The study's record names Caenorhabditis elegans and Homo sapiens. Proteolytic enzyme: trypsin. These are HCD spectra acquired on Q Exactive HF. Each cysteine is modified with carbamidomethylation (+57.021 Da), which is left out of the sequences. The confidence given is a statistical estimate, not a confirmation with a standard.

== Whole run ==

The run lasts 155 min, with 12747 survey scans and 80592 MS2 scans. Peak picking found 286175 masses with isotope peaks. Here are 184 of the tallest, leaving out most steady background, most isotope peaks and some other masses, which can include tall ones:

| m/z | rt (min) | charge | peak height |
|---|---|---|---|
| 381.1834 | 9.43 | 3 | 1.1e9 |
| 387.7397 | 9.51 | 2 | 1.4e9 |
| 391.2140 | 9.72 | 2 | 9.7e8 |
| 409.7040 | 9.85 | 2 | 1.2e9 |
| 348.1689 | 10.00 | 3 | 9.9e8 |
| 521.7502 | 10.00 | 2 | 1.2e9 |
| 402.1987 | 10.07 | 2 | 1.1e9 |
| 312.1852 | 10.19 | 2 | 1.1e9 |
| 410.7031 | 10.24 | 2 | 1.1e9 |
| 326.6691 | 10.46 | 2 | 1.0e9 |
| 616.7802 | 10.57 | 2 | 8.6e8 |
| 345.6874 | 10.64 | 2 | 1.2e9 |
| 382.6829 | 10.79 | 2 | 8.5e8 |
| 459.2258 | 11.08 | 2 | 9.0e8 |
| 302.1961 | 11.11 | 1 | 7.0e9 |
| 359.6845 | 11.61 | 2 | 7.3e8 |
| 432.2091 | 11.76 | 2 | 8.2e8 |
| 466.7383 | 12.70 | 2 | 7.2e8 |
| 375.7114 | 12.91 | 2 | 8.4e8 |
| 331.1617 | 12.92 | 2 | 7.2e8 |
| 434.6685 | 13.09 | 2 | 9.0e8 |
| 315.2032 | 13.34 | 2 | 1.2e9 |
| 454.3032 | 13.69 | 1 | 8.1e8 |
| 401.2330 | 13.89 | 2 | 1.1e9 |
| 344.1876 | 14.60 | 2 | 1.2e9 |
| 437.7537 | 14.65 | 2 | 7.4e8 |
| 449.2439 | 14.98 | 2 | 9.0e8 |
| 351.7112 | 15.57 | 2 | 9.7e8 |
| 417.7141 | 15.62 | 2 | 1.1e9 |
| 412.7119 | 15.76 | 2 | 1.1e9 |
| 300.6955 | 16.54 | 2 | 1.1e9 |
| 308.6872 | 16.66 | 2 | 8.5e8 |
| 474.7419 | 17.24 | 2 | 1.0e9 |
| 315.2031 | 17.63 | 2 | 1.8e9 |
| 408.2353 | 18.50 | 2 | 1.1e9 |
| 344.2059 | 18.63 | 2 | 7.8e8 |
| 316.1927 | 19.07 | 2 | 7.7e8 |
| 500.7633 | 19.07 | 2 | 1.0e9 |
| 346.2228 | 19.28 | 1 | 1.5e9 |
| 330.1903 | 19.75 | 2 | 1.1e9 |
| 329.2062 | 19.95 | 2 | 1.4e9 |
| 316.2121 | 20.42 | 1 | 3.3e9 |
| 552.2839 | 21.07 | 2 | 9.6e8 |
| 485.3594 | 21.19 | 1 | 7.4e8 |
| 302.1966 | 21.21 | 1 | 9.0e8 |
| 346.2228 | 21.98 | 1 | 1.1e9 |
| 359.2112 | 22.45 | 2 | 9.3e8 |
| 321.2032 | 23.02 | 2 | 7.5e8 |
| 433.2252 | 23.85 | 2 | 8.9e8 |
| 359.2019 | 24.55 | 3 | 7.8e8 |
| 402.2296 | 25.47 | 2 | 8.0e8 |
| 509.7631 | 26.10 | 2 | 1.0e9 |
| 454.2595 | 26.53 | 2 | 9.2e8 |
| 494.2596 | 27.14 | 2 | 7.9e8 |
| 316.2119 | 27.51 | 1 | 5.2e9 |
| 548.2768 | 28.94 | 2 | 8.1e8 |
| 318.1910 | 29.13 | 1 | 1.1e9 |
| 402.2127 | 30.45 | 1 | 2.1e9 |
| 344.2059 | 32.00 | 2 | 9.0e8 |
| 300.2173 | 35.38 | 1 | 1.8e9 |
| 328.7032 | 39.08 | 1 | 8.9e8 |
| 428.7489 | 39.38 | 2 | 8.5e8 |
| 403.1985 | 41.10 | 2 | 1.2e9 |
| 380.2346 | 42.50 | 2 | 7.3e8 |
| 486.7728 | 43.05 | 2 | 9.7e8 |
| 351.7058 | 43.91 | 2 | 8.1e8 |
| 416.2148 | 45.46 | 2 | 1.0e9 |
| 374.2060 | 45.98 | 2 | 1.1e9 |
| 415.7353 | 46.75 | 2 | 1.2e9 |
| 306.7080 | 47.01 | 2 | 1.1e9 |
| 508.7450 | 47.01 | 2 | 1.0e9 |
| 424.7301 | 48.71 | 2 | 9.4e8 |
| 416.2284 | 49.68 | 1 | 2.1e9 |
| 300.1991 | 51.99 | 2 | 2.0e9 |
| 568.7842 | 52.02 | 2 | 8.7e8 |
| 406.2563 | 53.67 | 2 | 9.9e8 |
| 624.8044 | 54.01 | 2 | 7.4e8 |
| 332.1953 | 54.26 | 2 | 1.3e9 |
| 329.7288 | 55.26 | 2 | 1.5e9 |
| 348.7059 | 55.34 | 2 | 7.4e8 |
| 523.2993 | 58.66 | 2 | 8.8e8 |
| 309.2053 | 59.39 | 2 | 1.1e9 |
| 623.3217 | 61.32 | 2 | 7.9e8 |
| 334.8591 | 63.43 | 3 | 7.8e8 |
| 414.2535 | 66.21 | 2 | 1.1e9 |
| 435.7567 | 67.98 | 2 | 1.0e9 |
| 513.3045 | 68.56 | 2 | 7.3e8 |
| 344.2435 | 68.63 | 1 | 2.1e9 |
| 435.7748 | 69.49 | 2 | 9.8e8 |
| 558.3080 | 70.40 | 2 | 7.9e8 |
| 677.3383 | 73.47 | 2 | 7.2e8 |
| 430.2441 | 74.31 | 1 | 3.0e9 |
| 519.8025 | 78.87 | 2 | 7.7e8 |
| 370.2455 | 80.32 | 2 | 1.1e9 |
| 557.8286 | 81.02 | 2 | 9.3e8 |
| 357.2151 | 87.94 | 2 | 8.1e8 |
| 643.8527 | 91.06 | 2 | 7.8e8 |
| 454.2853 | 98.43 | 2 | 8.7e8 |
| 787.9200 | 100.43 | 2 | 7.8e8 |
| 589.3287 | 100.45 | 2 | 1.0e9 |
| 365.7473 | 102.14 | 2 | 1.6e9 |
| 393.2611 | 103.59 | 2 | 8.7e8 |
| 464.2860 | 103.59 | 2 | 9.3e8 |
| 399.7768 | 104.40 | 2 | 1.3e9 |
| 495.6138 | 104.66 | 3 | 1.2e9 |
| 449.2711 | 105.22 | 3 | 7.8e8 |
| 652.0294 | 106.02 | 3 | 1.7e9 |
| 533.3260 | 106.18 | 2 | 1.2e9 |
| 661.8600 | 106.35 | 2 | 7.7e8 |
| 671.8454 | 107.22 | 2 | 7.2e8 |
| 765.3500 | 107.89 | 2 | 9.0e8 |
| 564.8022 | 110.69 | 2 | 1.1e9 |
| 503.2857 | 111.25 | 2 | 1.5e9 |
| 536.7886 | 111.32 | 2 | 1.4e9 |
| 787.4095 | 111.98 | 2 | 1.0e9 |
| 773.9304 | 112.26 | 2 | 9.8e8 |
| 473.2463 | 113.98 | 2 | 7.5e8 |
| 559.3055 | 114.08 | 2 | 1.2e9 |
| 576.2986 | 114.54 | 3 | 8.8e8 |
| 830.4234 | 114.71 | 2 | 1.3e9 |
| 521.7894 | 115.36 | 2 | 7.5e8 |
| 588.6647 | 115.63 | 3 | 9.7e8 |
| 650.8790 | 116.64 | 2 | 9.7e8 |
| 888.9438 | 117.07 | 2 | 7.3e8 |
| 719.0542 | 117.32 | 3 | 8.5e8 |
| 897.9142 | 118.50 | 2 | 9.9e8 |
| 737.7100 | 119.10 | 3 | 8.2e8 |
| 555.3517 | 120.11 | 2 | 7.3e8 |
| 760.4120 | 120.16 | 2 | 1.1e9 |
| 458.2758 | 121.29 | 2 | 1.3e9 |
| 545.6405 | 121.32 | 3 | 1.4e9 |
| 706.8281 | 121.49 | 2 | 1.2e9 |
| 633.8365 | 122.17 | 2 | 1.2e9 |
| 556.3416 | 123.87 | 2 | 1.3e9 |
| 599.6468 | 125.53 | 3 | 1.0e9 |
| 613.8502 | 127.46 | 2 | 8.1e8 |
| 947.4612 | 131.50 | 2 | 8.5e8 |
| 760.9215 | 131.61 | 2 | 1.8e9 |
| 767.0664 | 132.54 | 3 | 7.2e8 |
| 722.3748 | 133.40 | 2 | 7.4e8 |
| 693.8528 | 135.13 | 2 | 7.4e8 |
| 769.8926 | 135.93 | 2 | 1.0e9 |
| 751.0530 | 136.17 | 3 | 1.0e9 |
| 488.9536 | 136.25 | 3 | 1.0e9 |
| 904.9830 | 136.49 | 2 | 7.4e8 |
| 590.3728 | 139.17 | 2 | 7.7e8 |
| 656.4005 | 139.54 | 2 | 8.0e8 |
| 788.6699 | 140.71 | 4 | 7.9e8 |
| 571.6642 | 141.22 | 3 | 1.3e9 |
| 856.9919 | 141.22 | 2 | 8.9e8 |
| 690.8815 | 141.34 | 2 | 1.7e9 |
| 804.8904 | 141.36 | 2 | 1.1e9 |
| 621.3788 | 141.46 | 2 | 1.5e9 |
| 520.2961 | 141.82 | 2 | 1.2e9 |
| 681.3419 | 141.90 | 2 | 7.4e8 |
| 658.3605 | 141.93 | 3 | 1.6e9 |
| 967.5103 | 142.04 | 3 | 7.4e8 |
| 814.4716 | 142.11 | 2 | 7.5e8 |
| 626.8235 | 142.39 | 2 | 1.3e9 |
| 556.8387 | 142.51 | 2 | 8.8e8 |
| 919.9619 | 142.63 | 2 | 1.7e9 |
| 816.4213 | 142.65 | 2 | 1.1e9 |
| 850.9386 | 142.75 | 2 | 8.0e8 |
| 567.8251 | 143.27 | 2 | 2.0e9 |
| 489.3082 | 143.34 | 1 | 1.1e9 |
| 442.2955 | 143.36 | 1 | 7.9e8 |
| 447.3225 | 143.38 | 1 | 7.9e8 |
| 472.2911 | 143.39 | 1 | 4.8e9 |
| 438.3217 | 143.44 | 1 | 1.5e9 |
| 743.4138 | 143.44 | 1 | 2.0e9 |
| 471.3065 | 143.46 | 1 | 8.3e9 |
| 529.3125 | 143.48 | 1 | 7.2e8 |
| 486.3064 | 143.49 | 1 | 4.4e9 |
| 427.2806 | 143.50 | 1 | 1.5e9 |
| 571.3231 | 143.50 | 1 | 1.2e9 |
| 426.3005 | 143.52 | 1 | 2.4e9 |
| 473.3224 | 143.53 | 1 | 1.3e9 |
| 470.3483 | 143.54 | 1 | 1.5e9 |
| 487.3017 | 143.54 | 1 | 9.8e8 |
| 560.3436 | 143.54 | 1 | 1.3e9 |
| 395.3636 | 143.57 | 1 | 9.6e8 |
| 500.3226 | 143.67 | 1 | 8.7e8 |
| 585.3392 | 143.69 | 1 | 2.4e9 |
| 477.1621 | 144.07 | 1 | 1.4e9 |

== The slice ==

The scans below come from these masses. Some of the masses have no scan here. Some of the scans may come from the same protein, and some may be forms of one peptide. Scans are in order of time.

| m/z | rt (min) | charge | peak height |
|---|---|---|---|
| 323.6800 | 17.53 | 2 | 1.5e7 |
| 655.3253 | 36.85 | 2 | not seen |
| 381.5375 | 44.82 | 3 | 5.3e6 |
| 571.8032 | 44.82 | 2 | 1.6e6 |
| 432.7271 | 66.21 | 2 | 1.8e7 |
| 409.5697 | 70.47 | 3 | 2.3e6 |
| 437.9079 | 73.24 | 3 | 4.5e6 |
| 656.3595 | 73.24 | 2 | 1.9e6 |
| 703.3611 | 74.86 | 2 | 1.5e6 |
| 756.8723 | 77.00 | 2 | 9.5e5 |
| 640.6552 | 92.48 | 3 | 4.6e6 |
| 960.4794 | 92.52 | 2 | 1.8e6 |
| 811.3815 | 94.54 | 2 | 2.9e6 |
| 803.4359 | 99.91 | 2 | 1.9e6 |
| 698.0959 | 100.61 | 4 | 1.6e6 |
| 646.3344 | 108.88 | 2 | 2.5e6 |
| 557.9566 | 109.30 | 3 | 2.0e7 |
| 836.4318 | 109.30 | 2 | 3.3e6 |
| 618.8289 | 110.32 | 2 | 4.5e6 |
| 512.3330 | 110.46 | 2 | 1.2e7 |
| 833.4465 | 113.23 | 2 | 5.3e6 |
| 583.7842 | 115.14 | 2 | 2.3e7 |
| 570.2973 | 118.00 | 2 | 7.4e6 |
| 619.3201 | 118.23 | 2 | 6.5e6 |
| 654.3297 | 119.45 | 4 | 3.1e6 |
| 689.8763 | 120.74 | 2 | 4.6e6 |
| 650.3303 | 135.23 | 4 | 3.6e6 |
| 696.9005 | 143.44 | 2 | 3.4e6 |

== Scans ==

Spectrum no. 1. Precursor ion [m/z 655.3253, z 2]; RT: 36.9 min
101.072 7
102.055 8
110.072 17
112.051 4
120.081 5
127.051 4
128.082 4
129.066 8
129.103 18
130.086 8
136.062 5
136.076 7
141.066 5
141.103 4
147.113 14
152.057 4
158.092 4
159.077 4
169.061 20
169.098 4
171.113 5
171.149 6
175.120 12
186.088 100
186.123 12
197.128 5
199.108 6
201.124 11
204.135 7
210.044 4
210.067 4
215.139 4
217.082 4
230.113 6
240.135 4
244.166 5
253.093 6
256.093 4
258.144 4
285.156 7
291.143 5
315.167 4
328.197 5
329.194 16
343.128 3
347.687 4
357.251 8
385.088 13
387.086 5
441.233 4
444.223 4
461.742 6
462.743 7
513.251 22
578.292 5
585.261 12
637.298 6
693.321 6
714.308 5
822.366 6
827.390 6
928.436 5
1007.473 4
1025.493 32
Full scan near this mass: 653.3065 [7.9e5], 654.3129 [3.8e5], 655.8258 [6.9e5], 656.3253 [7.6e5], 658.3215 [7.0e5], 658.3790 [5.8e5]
Interpreted peaks:
ion	m/z
y1	147.11
y2	204.14
y5	585.26
y6	714.31
y7	827.39
y8	928.44
y9	1025.49
y9²⁺	513.25
b2	186.09
b3	285.16
y1-H2O	129.10
y1-NH3	130.09
y2-H2O	186.12
y3-H2O	315.17
y9-H2O	1007.47
b2-NH3	169.06
a2	158.09
int PT-CO	171.11
int VP	197.13
int PT	199.11
int TL	215.14
int HD	253.09
int PTLE	441.23
int PTLEH	578.29
int PTLEHD	693.32
imm. Q	101.07
imm. E	102.06
imm. H	110.07
Matches:
#1 GQVPTLEHDEGK - very strong

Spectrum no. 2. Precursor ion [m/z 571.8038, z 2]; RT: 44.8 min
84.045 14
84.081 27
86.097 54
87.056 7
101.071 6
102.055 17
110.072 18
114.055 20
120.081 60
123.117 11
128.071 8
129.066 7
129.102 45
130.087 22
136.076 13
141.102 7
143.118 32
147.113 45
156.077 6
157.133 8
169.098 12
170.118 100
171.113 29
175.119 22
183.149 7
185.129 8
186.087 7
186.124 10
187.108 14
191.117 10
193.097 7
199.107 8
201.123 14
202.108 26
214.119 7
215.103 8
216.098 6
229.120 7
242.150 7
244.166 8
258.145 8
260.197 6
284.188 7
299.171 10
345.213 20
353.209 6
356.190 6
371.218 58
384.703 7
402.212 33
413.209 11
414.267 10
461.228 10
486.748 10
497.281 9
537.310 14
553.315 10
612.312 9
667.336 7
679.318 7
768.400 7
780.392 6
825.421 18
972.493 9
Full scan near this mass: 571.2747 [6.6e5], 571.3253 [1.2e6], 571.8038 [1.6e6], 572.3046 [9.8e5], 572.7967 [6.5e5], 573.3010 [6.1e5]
Interpreted peaks:
ion	m/z
y1	147.11
y4	497.28
y5	612.31
y6²⁺	356.19
y7	768.40
y7²⁺	384.70
y8	825.42
y8²⁺	413.21
y9	972.49
y9²⁺	486.75
b2	171.11
y1-H2O	129.10
y1-NH3	130.09
a2	143.12
int GGV	214.12
imm. K-NH3	84.08
imm. N	87.06
imm. H	110.07
imm. F	120.08
Matches:
#1 VAFGGVDHNVK - very strong

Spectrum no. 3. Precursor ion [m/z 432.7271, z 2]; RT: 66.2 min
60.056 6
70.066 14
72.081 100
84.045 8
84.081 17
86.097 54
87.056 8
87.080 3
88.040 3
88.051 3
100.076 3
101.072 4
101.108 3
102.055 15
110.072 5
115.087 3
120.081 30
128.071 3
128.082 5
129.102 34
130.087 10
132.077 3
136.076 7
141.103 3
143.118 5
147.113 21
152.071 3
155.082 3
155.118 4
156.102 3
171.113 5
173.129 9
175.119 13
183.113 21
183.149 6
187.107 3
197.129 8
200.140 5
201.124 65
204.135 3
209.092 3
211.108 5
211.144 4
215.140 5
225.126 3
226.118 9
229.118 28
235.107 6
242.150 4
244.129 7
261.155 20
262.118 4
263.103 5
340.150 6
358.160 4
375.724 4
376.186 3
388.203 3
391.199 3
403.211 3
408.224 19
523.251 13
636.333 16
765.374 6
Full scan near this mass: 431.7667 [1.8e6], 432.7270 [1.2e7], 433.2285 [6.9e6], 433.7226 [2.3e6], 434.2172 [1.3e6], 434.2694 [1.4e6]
Interpreted peaks:
ion	m/z
y1	147.11
y2	261.16
y3	408.22
y4	523.25
y5	636.33
y6	765.37
b2	229.12
y1-H2O	129.10
y1-NH3	130.09
y2-NH3	244.13
y3-NH3	391.20
b2-H2O	211.11
a2	201.12
int DF-CO	235.11
int FN	262.12
int DF	263.10
int EID-H2O	340.15
int EID	358.16
int IDF	376.19
imm. V	72.08
imm. E-H2O	84.05
imm. K-NH3	84.08
imm. L/I	86.10
imm. N	87.06
imm. D	88.04
imm. K	101.11
imm. E	102.06
imm. F	120.08
Matches:
#1 VEIDFNK - very strong

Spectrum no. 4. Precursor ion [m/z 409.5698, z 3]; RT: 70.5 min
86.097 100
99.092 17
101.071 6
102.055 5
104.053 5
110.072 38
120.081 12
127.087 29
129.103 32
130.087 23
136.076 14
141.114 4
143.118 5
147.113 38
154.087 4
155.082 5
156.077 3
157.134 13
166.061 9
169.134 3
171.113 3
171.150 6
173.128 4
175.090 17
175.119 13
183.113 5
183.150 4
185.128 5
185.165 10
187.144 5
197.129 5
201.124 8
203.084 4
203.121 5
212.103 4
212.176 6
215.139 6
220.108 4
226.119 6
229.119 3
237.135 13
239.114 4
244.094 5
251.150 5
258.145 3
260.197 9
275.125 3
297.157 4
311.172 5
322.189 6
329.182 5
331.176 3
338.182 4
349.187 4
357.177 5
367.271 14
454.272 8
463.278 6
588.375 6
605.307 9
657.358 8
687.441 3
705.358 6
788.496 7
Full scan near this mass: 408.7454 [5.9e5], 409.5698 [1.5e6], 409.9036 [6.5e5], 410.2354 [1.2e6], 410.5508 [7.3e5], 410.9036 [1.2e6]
Interpreted peaks:
ion	m/z
y1	147.11
y2	260.20
y3²⁺	187.14
y6	588.38
y7	687.44
y8	788.50
y9²⁺	463.28
b2	203.08
b4²⁺	220.11
y1-H2O	129.10
y1-NH3	130.09
y9-H2O²⁺	454.27
a2	175.09
int TV-CO	173.13
int TV-H2O	183.11
int TL-H2O	197.13
int TV	201.12
int TL	215.14
int VH	237.14
int HT	239.11
int TVG	258.15
int GGTL	329.18
int VHT	338.18
imm. L/I	86.10
imm. M	104.05
imm. H	110.07
Matches:
#1 AMVHTVGGTLLK - very strong

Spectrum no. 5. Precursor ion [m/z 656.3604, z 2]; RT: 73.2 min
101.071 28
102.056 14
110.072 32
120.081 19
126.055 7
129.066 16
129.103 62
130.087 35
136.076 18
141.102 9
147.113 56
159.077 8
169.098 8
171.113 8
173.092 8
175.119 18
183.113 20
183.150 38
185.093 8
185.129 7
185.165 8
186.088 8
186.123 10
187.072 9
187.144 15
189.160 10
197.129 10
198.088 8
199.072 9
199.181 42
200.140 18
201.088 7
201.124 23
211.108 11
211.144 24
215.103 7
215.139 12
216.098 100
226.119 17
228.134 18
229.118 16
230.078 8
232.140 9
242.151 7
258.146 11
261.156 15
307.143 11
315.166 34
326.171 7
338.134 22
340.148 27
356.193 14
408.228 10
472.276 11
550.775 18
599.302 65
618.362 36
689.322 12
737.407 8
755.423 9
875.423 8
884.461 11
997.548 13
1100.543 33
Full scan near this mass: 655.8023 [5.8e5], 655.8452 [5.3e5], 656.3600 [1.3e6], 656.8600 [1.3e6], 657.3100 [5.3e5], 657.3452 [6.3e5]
Interpreted peaks:
ion	m/z
y1	147.11
y2	261.16
y3	408.23
y5	618.36
y6	755.42
y7	884.46
y8	997.55
b2	216.10
b3	315.17
y1-H2O	129.10
y1-NH3	130.09
b2-H2O	198.09
b2-NH3	199.07
imm. E	102.06
imm. H	110.07
imm. F	120.08
Matches:
#1 TNVIEHPLFNK - very strong

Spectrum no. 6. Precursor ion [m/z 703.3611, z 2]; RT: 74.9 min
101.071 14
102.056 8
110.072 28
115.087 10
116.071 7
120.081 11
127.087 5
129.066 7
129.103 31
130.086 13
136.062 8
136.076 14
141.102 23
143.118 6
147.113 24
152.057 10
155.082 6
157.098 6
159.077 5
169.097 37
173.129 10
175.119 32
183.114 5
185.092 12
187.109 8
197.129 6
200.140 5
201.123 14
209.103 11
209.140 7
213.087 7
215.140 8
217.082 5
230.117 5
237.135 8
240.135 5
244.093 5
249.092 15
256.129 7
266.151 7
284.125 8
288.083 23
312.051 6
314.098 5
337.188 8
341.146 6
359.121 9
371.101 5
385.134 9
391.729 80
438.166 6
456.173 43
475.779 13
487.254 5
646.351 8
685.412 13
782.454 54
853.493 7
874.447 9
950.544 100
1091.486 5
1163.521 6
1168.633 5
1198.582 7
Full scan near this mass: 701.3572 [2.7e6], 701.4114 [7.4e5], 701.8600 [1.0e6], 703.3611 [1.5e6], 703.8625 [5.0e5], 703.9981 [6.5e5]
Interpreted peaks:
ion	m/z
y1	175.12
y8	782.45
y8²⁺	391.73
y9	853.49
y10	950.54
y10²⁺	475.78
b3	288.08
b4	385.13
b5	456.17
b5-H2O	438.17
int AG-CO	101.07
int AG	129.07
int PA-CO	141.10
int GT	159.08
int PA	169.10
int DP-CO	185.09
int TI-H2O	197.13
int DP	213.09
int TI	215.14
int APA	240.14
int PAP	266.15
int DPA	284.13
int PAPA	337.19
int GDPA	341.15
Matches:
#1 N[Deamidated]GDPAPAPPAAGTIR - very strong

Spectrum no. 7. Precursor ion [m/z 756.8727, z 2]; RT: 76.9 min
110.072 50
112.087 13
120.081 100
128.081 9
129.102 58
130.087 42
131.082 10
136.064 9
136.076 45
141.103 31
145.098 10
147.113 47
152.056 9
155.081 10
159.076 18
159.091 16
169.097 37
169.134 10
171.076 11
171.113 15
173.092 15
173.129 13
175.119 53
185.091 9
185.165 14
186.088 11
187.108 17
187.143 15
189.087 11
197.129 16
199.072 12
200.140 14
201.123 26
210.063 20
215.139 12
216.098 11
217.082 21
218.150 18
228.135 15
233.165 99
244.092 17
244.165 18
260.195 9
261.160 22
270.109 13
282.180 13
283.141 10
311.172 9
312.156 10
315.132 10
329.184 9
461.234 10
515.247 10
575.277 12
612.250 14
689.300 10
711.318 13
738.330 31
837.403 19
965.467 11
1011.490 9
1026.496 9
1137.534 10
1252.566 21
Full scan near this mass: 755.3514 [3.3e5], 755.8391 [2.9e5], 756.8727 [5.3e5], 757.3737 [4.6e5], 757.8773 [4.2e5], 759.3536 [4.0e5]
Interpreted peaks:
ion	m/z
y1	147.11
y2	218.15
y4	461.23
y5	575.28
y6	738.33
y7	837.40
y8	965.47
y10	1137.53
y11	1252.57
b2	261.16
y1-H2O	129.10
y1-NH3	130.09
y2-H2O	200.14
y2-NH3	201.12
y3-H2O	329.18
a2	233.17
int TA-CO	145.10
int TA-H2O	155.08
int TA	173.09
int DT-CO	189.09
int DT-H2O	199.07
int NE-CO	216.10
int DT	217.08
int QV	228.14
int NE	244.09
int NEA	315.13
imm. F	120.08
imm. Y	136.08
Matches:
#1 FIDTAQVYNNEAK - very strong

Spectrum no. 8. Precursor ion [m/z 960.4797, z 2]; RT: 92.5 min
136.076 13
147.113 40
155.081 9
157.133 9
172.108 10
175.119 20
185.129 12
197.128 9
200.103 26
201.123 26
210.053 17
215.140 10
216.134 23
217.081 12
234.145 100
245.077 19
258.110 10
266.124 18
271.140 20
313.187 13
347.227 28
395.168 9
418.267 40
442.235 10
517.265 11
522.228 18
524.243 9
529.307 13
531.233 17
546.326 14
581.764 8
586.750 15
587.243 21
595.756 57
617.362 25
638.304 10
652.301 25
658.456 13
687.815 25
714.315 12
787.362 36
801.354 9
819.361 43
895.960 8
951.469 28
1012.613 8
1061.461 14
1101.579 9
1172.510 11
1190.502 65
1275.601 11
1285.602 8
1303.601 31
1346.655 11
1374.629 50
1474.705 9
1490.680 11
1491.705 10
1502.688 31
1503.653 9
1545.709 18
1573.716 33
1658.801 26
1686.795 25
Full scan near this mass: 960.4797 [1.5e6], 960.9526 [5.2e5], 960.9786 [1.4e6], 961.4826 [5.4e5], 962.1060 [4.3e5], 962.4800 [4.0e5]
Interpreted peaks:
ion	m/z
y1	147.11
y2	234.15
y3	347.23
y4	418.27
y5	546.33
y6	617.36
y10	1101.58
y16²⁺	895.96
b4	442.24
b7	819.36
b9	1061.46
b9²⁺	531.23
b10	1190.50
b10²⁺	595.76
b11	1303.60
b11²⁺	652.30
b12	1374.63
b12²⁺	687.82
b13	1502.69
b14	1573.72
b14²⁺	787.36
b15	1686.80
y2-H2O	216.13
y5-NH3	529.31
y12-NH3	1346.66
b7-H2O	801.35
b9-H2O²⁺	522.23
b10-H2O	1172.51
b10-H2O²⁺	586.75
b10-NH3²⁺	587.24
b11-H2O	1285.60
a2	201.12
a11	1275.60
a15	1658.80
prec-H2O²⁺	951.47
int IA-CO	157.13
int AQ-CO	172.11
int IA	185.13
int AQ	200.10
int QE	258.11
int AQA	271.14
int IAQ	313.19
Matches:
#1 EVGRDFDNQEIAQAISK - very strong

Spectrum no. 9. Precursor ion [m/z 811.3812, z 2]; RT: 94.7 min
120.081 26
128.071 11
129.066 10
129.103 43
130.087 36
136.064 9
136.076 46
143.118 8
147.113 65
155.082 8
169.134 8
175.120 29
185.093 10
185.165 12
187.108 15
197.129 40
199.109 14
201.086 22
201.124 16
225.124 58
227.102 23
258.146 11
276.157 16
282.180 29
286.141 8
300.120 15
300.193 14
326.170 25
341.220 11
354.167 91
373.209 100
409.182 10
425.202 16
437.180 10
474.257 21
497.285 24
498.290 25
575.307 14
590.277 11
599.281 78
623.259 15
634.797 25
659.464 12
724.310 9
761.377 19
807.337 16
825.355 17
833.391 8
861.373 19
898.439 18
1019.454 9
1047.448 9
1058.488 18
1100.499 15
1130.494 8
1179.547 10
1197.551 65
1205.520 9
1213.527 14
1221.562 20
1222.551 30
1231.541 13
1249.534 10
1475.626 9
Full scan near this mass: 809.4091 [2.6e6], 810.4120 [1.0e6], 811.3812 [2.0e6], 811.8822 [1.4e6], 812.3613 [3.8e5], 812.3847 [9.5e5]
Interpreted peaks:
ion	m/z
y1	147.11
y2	276.16
y3	373.21
y4	474.26
y5	575.31
y6	761.38
y7	898.44
y9	1100.50
y10	1197.55
y10²⁺	599.28
y11²⁺	634.80
b2	225.12
b3	354.17
b4	425.20
b7	724.31
b8	861.37
b9	1047.45
b11	1249.53
b13	1475.63
y1-H2O	129.10
y1-NH3	130.09
y2-H2O	258.15
y10-H2O	1179.55
y10-H2O²⁺	590.28
b10-H2O	1130.49
b11-H2O	1231.54
a2	197.13
a3	326.17
a9	1019.45
int PS	185.09
int TP	199.11
int EA	201.09
int PE	227.10
int PSD	300.12
int PSDH	437.18
int PSDHW	623.26
Matches:
#1 [Gln->pyro-Glu]-QLEAPSDHWTTPEK - very strong

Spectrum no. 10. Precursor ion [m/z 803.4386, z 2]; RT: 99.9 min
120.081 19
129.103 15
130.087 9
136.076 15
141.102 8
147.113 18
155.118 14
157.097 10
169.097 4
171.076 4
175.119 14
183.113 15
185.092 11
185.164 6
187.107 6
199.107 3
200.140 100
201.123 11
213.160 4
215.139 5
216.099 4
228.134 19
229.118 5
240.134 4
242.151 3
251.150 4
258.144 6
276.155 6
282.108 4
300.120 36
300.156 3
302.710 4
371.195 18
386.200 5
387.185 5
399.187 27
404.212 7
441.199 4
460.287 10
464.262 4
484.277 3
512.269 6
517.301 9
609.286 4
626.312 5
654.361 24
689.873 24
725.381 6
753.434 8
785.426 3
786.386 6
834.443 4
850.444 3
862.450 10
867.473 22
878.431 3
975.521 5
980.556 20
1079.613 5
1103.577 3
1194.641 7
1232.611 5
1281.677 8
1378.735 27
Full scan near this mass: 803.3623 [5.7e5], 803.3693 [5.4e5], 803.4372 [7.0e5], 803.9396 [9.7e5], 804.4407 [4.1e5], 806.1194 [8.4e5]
Interpreted peaks:
ion	m/z
y1	147.11
y2	276.16
y3	404.21
y4	517.30
y5	654.36
y6	753.43
y7	867.47
y8	980.56
y9	1079.61
y10	1194.64
y11	1281.68
y12	1378.74
y12²⁺	689.87
b2	228.13
b6	626.31
y1-H2O	129.10
y1-NH3	130.09
y2-H2O	258.14
y3-H2O	386.20
y3-NH3	387.19
y7-NH3	850.44
b6-NH3	609.29
a2	200.14
int PS-CO	157.10
int PS	185.09
int VI-CO	185.16
int VI	213.16
int LQ	242.15
int HL	251.15
int PSD-H2O	282.11
int PSD	300.12
int LQE	371.20
int PSDV	399.19
int INVH	464.26
int PSDVI	512.27
Matches:
#1 NIPSDVINVHLQEK - very strong

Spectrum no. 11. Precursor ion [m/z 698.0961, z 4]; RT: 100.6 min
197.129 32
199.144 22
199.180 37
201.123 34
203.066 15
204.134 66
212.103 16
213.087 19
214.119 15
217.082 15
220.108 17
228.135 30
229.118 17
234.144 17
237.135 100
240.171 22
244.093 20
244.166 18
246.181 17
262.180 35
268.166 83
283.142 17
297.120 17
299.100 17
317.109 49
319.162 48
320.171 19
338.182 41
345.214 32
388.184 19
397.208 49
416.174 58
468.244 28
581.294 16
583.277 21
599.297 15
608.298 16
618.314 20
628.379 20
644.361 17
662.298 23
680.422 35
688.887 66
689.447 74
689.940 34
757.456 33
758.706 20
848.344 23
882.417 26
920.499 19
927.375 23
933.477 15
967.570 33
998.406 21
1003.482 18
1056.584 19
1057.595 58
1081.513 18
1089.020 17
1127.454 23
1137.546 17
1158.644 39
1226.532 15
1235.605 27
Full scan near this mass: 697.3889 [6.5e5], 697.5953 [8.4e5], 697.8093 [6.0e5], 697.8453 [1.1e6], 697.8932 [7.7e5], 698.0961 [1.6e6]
Interpreted peaks:
ion	m/z
y2	246.18
y10	1235.61
y10²⁺	618.31
y14²⁺	882.42
y16²⁺	1003.48
b2	203.07
b3	317.11
b4	416.17
b3-H2O	299.10
a4	388.18
Matches:
#1 DSNVVPAVNQVEYHPHFHQDDLVK via the M+2 peak - strong

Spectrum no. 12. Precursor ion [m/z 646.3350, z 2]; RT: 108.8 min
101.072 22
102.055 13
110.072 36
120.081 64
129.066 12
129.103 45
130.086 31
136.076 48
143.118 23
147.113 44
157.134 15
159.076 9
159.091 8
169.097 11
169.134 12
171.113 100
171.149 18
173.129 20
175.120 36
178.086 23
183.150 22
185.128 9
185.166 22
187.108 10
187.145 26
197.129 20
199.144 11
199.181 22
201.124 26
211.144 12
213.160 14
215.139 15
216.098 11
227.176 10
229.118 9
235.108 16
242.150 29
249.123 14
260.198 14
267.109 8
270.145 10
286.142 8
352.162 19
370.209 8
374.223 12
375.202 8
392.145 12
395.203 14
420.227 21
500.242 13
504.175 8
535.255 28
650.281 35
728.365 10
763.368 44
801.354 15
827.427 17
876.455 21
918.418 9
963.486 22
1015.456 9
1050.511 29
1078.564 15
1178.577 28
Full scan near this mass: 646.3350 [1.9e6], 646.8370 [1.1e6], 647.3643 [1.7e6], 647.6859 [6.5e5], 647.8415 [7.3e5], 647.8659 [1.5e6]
Interpreted peaks:
ion	m/z
y1	147.11
y2	260.20
y3	420.23
y4	535.26
y5	650.28
y6	763.37
y7	876.46
y8	963.49
y9	1050.51
y11	1178.58
b2	171.11
b3	242.15
y1-H2O	129.10
y1-NH3	130.09
a2	143.12
int GAS	216.10
int LDDC	504.18
Matches:
#1 IGASSLLDDCLK - very strong

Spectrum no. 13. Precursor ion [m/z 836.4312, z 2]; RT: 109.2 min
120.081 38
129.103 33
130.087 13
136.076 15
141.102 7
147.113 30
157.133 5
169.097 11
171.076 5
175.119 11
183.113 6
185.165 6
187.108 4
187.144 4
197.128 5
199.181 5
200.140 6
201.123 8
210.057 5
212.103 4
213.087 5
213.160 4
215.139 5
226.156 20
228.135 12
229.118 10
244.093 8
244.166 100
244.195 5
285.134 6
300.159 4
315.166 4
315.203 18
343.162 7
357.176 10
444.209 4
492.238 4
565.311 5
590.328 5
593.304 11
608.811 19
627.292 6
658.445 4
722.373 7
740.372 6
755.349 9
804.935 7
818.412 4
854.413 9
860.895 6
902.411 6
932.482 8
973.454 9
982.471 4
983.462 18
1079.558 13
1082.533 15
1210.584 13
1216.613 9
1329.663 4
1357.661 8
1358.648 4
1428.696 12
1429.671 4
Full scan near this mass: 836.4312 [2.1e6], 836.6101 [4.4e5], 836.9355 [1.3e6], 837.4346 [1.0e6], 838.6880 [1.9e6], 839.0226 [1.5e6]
Interpreted peaks:
ion	m/z
y1	147.11
y2	244.17
y3	315.20
y5	590.33
y8	932.48
y9	1079.56
y10	1216.61
y10²⁺	608.81
y13²⁺	722.37
b2	229.12
b3	300.16
b4	357.18
b6	593.30
b7	740.37
b8	854.41
b9	983.46
b9²⁺	492.24
b10	1082.53
b11	1210.58
b12	1357.66
b13	1428.70
y1-H2O	129.10
y1-NH3	130.09
y2-H2O	226.16
a2	201.12
a6	565.31
a12	1329.66
int AP-CO	141.10
int AP	169.10
int VQ-CO	200.14
int VQ	228.14
int NE	244.09
int HF	285.13
int NEV	343.16
imm. F	120.08
Matches:
#1 LDAGVHFNEVQFAPK - very strong

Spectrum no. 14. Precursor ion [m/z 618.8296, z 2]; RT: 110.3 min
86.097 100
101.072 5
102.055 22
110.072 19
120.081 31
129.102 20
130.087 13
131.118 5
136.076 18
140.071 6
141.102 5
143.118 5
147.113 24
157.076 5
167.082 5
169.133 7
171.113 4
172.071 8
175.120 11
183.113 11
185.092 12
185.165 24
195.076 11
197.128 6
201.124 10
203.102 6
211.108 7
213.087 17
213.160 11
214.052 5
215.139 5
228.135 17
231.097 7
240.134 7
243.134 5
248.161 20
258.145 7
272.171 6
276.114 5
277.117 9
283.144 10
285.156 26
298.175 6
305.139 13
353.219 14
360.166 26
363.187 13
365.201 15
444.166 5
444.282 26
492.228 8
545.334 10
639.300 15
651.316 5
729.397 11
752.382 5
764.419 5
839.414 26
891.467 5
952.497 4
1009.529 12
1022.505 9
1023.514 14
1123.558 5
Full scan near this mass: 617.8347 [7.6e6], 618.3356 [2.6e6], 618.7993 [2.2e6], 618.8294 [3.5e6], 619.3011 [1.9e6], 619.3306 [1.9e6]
Interpreted peaks:
ion	m/z
y1	147.11
y3	363.19
y4	492.23
y5	639.30
y6	752.38
y7	839.41
y8	952.50
y9	1009.53
y10	1123.56
b2	228.14
b3	285.16
y1-H2O	129.10
y1-NH3	130.09
y2-H2O	258.15
b2-NH3	211.11
imm. L/I	86.10
imm. E	102.06
imm. F	120.08
Matches:
#1 INGISIFESEK - very strong

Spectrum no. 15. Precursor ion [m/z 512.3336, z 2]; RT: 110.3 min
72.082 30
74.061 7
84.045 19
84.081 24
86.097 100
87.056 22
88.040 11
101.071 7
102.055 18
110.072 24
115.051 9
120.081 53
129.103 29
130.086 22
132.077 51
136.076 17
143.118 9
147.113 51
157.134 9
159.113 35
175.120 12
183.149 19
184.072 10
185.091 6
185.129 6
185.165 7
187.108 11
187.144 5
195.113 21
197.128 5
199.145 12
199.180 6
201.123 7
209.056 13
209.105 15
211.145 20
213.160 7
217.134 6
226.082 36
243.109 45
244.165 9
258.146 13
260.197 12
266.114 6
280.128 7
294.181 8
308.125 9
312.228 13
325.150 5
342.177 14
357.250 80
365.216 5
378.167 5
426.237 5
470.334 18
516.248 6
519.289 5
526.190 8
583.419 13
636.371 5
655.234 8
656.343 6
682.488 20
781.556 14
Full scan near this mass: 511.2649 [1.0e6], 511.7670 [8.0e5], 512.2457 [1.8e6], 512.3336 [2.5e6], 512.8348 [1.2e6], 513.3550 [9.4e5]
Interpreted peaks:
ion	m/z
y1	147.11
y2	260.20
y3	357.25
y4	470.33
y5	583.42
y6	682.49
y7	781.56
b2	243.11
b3	342.18
y1-H2O	129.10
y1-NH3	130.09
b2-NH3	226.08
b3-NH3	325.15
a1	87.06
int LP-CO	183.15
int VI-CO	185.17
int VV	199.15
int LP	211.15
int VI	213.16
int VVI	312.23
imm. V	72.08
imm. Q-NH3	84.05
imm. K-NH3	84.08
imm. L/I	86.10
imm. Q	101.07
Matches:
#1 NQVVILPIK - very strong

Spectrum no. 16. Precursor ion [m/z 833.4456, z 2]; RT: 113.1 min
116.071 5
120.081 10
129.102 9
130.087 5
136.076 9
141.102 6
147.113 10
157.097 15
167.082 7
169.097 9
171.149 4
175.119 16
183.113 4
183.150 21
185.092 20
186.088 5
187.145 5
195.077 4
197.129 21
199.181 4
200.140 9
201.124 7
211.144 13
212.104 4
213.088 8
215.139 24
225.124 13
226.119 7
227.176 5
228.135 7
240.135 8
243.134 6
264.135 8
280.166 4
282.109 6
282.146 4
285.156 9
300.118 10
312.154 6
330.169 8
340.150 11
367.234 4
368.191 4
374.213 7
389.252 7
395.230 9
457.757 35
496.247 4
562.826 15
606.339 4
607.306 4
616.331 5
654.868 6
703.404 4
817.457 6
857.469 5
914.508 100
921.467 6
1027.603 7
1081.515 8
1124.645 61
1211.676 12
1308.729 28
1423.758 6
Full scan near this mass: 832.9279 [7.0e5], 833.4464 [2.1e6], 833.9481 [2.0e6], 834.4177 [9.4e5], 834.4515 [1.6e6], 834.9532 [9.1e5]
Interpreted peaks:
ion	m/z
y1	175.12
y3	389.25
y6	703.40
y7	817.46
y8	914.51
y8²⁺	457.76
y10	1124.65
y10²⁺	562.83
y11	1211.68
y11²⁺	606.34
y12	1308.73
y12²⁺	654.87
y13	1423.76
b2	243.13
b2-H2O	225.12
b3-H2O	340.15
a2	215.14
a3	330.17
int PS-CO	157.10
int PS-H2O	167.08
int SI-H2O	183.11
int PL-CO	183.15
int PS	185.09
int SI	201.12
int PL	211.14
int PN	212.10
int DP	213.09
int PSP-H2O	264.14
int DPS-H2O	282.11
int PSP	282.15
int DPS	300.12
int PSPL	395.23
Matches:
#1 EIDPSPLPNNSITIR - very strong

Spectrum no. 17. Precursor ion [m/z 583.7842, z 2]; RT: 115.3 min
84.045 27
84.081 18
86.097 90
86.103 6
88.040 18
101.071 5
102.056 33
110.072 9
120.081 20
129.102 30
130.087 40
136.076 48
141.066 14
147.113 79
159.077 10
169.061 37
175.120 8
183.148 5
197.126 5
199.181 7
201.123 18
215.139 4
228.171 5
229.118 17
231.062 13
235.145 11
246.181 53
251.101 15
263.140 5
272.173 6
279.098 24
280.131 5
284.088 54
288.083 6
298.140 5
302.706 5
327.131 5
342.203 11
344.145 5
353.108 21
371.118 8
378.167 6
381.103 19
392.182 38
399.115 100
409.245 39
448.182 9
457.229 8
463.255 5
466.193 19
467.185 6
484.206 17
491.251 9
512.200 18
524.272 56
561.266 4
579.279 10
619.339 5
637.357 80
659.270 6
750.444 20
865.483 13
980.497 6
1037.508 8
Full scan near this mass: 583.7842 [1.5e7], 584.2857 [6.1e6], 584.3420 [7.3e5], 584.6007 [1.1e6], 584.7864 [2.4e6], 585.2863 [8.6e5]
Interpreted peaks:
ion	m/z
y1	147.11
y2	246.18
y3	409.25
y4	524.27
y5	637.36
y6	750.44
y8	980.50
y9	1037.51
y1-H2O	129.10
y1-NH3	130.09
y2-H2O	228.17
y5-H2O	619.34
b2-H2O	169.06
b3-H2O	284.09
b4-H2O	399.12
b5-H2O	512.20
a1	102.06
a2	159.08
int DL-CO	201.12
int DL	229.12
int DD	231.06
int YV-CO	235.15
int DY-CO	251.10
int YV	263.14
int DY	279.10
int GDD	288.08
int DLL	342.20
int DDL	344.15
int DYV	378.17
int LDY	392.18
int DDLL	457.23
int LDYV	491.25
imm. E-H2O	84.05
imm. K-NH3	84.08
imm. L/I	86.10
imm. D	88.04
imm. Y	136.08
Matches:
#1 EGDDLLDYVK - very strong

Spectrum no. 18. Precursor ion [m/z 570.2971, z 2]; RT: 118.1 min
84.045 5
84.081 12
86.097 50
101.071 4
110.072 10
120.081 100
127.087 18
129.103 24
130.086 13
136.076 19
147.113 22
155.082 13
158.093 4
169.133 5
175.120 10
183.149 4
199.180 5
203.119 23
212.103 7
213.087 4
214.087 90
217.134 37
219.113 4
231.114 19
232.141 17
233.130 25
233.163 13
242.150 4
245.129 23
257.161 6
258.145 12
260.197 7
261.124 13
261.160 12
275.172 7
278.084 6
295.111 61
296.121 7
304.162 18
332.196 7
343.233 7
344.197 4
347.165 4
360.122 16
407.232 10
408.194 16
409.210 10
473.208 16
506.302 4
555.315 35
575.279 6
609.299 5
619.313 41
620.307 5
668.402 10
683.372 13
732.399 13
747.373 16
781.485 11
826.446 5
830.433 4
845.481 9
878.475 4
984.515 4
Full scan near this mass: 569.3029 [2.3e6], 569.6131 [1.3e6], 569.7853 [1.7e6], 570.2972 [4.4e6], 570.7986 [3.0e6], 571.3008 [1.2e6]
Interpreted peaks:
ion	m/z
y1	147.11
y2	260.20
y3	407.23
y5	619.31
y6	732.40
y7	845.48
b2	295.11
b3	408.19
y1-H2O	129.10
y1-NH3	130.09
y3-CH4SO	343.23
y5-CH4SO	555.32
y6-CH4SO	668.40
y7-CH4SO	781.49
b2-CH4SO	231.11
b3-CH4SO	344.20
int PDM[Oxidation]	360.12
int LPDM[Oxidation]	473.21
imm. K-NH3	84.08
imm. L/I	86.10
imm. F	120.08
Matches:
#1 FM[Oxidation]ILPDM[Oxidation]LK - very strong

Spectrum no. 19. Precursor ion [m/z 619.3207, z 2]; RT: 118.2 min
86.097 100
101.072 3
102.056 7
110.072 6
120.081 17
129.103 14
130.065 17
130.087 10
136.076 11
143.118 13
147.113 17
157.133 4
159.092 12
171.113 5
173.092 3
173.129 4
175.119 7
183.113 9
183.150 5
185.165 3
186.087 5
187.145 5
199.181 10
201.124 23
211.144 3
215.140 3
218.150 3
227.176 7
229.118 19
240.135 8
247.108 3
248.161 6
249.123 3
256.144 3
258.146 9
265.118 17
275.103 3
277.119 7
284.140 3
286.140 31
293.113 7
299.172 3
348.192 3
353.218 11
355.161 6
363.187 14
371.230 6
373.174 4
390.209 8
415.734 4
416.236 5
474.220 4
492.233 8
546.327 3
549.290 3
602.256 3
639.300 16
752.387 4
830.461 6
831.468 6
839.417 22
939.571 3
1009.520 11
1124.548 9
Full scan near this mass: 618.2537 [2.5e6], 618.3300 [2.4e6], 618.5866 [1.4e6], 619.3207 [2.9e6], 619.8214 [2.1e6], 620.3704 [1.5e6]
Compared with scan 14, this peptide measures about 0.98 Da heavier. Shared peaks include that scan's y1, y3, y4, y5, y6, y7 and y9. Shifted by that mass: that scan's b2 to 229.12, b3 to 286.14, y10 to 1124.55.
Interpreted peaks:
ion	m/z
y1	147.11
y3	363.19
y4	492.23
y5	639.30
y6	752.39
y7	839.42
y9	1009.52
y10	1124.55
b2	229.12
b3	286.14
y1-H2O	129.10
y1-NH3	130.09
y4-H2O	474.22
a2	201.12
a3	258.15
int GI-CO	143.12
int GI	171.11
int FE-CO	249.12
int FE	277.12
int SIF	348.19
int GISI	371.23
int N[Deamidated]GIS	373.17
imm. L/I	86.10
imm. E	102.06
imm. F	120.08
Matches:
#1 IN[Deamidated]GISIFESEK - very strong

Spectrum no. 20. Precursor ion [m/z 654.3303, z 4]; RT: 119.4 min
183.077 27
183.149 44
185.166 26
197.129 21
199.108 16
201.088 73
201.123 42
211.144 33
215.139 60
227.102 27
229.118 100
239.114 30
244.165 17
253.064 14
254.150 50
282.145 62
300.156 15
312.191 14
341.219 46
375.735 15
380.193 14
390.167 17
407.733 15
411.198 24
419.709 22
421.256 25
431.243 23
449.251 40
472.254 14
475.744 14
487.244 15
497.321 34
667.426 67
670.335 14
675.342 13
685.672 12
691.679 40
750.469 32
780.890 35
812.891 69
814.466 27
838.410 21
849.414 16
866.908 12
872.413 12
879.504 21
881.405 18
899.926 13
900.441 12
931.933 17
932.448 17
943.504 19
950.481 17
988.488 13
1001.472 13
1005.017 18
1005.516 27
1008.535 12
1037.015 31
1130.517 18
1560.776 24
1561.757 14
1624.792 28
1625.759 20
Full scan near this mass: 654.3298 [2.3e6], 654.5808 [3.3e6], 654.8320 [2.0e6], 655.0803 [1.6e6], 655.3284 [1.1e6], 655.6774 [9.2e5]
Interpreted peaks:
ion	m/z
y2	244.17
y3	341.22
y4	497.32
y6	667.43
y7	814.47
y7²⁺	407.73
y8	943.50
y8²⁺	472.25
y13	1624.79
y13²⁺	812.89
y14²⁺	881.41
y15²⁺	931.93
y16²⁺	988.49
y17²⁺	1037.02
y17³⁺	691.68
b2	201.09
b3	300.16
y7-CH4SO	750.47
y7-CH4SO²⁺	375.74
y8-CH4SO	879.50
y13-CH4SO	1560.78
y13-CH4SO²⁺	780.89
y14-CH4SO²⁺	849.41
y14-H2O²⁺	872.41
y17-CH4SO²⁺	1005.02
b2-H2O	183.08
b3-H2O	282.15
int PLT	312.19
int PEY	390.17
int PLTH	449.25
y17-CH4SO²⁺ M+1	1005.52
Matches:
#1 EAVELPLTHPEYYEEM[Oxidation]GIRPPK - very strong

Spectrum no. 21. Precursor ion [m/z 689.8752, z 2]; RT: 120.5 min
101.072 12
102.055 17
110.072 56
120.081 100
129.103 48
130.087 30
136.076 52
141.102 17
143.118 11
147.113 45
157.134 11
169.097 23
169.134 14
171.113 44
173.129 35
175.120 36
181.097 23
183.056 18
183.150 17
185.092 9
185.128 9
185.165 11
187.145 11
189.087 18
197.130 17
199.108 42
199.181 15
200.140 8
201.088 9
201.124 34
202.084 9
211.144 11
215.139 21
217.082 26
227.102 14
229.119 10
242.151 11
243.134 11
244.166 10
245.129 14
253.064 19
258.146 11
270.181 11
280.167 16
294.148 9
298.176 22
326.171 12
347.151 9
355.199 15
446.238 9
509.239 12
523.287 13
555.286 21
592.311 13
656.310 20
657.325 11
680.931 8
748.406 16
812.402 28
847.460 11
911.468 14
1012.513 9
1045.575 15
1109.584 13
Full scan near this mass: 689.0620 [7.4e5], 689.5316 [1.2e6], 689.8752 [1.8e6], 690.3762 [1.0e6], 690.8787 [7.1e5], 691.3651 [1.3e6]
Interpreted peaks:
ion	m/z
y1	147.11
y2	294.15
y4	509.24
y5	656.31
y7	812.40
y8	911.47
y9	1012.51
y10²⁺	555.29
b2	171.11
b3	270.18
y1-H2O	129.10
y1-NH3	130.09
y5-CH4SO	592.31
y10-CH4SO	1045.58
y10-CH4SO²⁺	523.29
a2	143.12
int TVG	258.15
int VPT-H2O	280.17
int VPT	298.18
int GVPT	355.20
imm. F	120.08
Matches:
#1 LGVPTVGVFTNM[Oxidation]K - very strong

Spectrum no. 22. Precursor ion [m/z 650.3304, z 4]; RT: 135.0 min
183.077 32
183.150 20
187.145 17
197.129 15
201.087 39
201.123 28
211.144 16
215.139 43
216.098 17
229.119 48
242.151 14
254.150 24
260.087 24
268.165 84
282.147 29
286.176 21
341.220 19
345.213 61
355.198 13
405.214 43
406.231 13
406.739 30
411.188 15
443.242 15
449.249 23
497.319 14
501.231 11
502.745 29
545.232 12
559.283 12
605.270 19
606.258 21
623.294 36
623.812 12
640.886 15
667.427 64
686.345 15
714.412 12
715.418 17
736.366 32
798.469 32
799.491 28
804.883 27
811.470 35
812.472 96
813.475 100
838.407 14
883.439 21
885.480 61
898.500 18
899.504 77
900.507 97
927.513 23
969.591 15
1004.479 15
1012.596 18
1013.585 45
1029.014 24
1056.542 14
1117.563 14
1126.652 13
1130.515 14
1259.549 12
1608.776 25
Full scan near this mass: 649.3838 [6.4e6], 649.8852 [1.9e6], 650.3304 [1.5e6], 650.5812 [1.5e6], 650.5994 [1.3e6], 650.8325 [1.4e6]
Compared with scan 20, the neutral mass is about 16.00 Da lighter. The peaks in common include that scan's b2, y3, y4 and y6. Moved by the same mass, divided by the ion's charge: scan 20's y7 to 798.47, y8 to 927.51, y13 to 1608.78, y13²⁺ to 804.88, y17²⁺ to 1029.01.
Interpreted peaks:
ion	m/z
y3	341.22
y4	497.32
y6	667.43
y7	798.47
y8	927.51
y9	1056.54
y13	1608.78
y13²⁺	804.88
y17²⁺	1029.01
y17³⁺	686.35
b2	201.09
b2-H2O	183.08
b3-H2O	282.15
b4-H2O	411.19
Matches:
#1 EAVELPLTHPEYYEEMGIRPPK - strong
Looks chimeric with: ATLLSPPSLLER (2+, m/z 648.88): b3 286.18, y6 714.41, y7 811.47, y8 898.50

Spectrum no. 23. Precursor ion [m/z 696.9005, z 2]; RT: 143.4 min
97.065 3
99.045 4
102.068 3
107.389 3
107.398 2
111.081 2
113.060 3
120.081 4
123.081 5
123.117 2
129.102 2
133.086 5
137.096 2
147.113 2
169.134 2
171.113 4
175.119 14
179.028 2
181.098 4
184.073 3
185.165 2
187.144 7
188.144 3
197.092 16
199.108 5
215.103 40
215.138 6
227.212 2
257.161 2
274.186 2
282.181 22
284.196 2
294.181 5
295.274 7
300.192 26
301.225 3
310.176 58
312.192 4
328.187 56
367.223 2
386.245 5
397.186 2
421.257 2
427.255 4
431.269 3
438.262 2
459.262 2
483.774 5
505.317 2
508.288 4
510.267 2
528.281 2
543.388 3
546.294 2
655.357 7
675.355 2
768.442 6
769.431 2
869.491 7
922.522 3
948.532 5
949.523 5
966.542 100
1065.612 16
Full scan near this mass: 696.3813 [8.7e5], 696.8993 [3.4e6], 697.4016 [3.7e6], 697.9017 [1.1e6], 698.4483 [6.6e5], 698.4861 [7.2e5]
Interpreted peaks:
ion	m/z
y1	175.12
y2	274.19
y3	421.26
y4	508.29
y5	655.36
y6	768.44
y7	869.49
y8	966.54
y8²⁺	483.77
y9	1065.61
b2	215.10
b3	328.19
b4	427.26
y2-NH3	257.16
y8-H2O	948.53
y8-NH3	949.52
b2-H2O	197.09
b3-H2O	310.18
a3	300.19
int PT-CO	171.11
int PT-H2O	181.10
int TI-CO	187.14
int PT	199.11
int TI	215.14
int PTL-H2O	294.18
int PTL	312.19
int PTLF	459.26
int PTLFS	546.29
imm. F	120.08
Matches:
#1 [Acetyl]-ATIVPTLFSFVR - very strong

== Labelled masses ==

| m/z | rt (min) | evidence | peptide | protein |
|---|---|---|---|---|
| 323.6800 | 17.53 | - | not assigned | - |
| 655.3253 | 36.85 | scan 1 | GQVPTLEHDEGK | C02D5.4 |
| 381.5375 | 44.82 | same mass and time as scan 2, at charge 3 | VAFGGVDHNVK | bub-3 |
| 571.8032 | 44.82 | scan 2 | VAFGGVDHNVK | bub-3 |
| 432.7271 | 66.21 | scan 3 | VEIDFNK | eif-3.B |
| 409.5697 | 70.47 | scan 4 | AMVHTVGGTLLK | sur-5 |
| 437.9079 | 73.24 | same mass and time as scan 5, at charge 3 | TNVIEHPLFNK | eif-3.B |
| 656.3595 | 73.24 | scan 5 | TNVIEHPLFNK | eif-3.B |
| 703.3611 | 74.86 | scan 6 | N[Deamidated]GDPAPAPPAAGTIR | C02D5.4 |
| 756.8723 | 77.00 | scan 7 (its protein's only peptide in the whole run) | FIDTAQVYNNEAK | C35D10.6 (rests on one peptide) |
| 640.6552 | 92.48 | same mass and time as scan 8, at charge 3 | EVGRDFDNQEIAQAISK | F09E5.3 |
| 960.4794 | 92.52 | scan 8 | EVGRDFDNQEIAQAISK | F09E5.3 |
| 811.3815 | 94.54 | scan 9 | [Gln->pyro-Glu]-QLEAPSDHWTTPEK | eif-3.B |
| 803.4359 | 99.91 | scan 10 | NIPSDVINVHLQEK | C02D5.4 |
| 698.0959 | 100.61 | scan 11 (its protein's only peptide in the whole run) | DSNVVPAVNQVEYHPHFHQDDLVK via the M+2 peak | C35D10.6 (rests on one peptide) |
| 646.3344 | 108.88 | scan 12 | IGASSLLDDCLK | F09E5.3 |
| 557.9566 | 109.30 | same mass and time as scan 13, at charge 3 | LDAGVHFNEVQFAPK | eif-3.B |
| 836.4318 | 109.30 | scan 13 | LDAGVHFNEVQFAPK | eif-3.B |
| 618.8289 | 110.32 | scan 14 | INGISIFESEK | eif-3.B |
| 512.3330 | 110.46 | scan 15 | NQVVILPIK | WD_REPEATS_REGION domain-containing protein (A9D0C6) |
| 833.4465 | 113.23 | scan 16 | EIDPSPLPNNSITIR | bub-3 |
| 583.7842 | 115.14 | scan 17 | EGDDLLDYVK | Uncharacterized protein (Q20637) |
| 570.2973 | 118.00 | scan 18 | FM[Oxidation]ILPDM[Oxidation]LK | snr-1 |
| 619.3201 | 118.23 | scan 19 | IN[Deamidated]GISIFESEK | eif-3.B |
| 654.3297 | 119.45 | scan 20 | EAVELPLTHPEYYEEM[Oxidation]GIRPPK | rpt-2 |
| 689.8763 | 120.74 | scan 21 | LGVPTVGVFTNM[Oxidation]K | eif-3.B |
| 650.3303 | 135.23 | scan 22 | EAVELPLTHPEYYEEMGIRPPK | rpt-2 |
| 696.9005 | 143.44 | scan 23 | [Acetyl]-ATIVPTLFSFVR | F09E5.3 |

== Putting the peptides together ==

- Scans 1, 6 and 10: 3 peptides of Glutathione S-transferase omega (C02D5.4, D7SFI3). These scans cover residues 14-28, 49-62 and 73-84 of its 254 residues.
- Scans 2 and 16: 2 peptides of Mitotic checkpoint protein bub-3 (bub-3, Q9XWH0). These scans cover residues 83-93 and 319-333 of its 343 residues.
- Scans 3, 5, 9, 13, 14, 19 and 21: 6 peptides of Eukaryotic translation initiation factor 3 subunit B (eif-3.B, Q9XWI6). These scans cover residues 2-8, 133-146, 175-187, 335-345, 509-523 and 552-562 of its 725 residues.
- Scans 7 and 11: 2 peptides of NADP-dependent oxidoreductase domain-containing protein (C35D10.6, Q18483). These scans cover residues 41-53 and 162-185 of its 287 residues.
- Scans 8, 12 and 23: 3 peptides of Putative deoxyribose-phosphate aldolase (F09E5.3, Q19264). These scans cover residues 2-13, 28-44 and 290-301 of its 303 residues.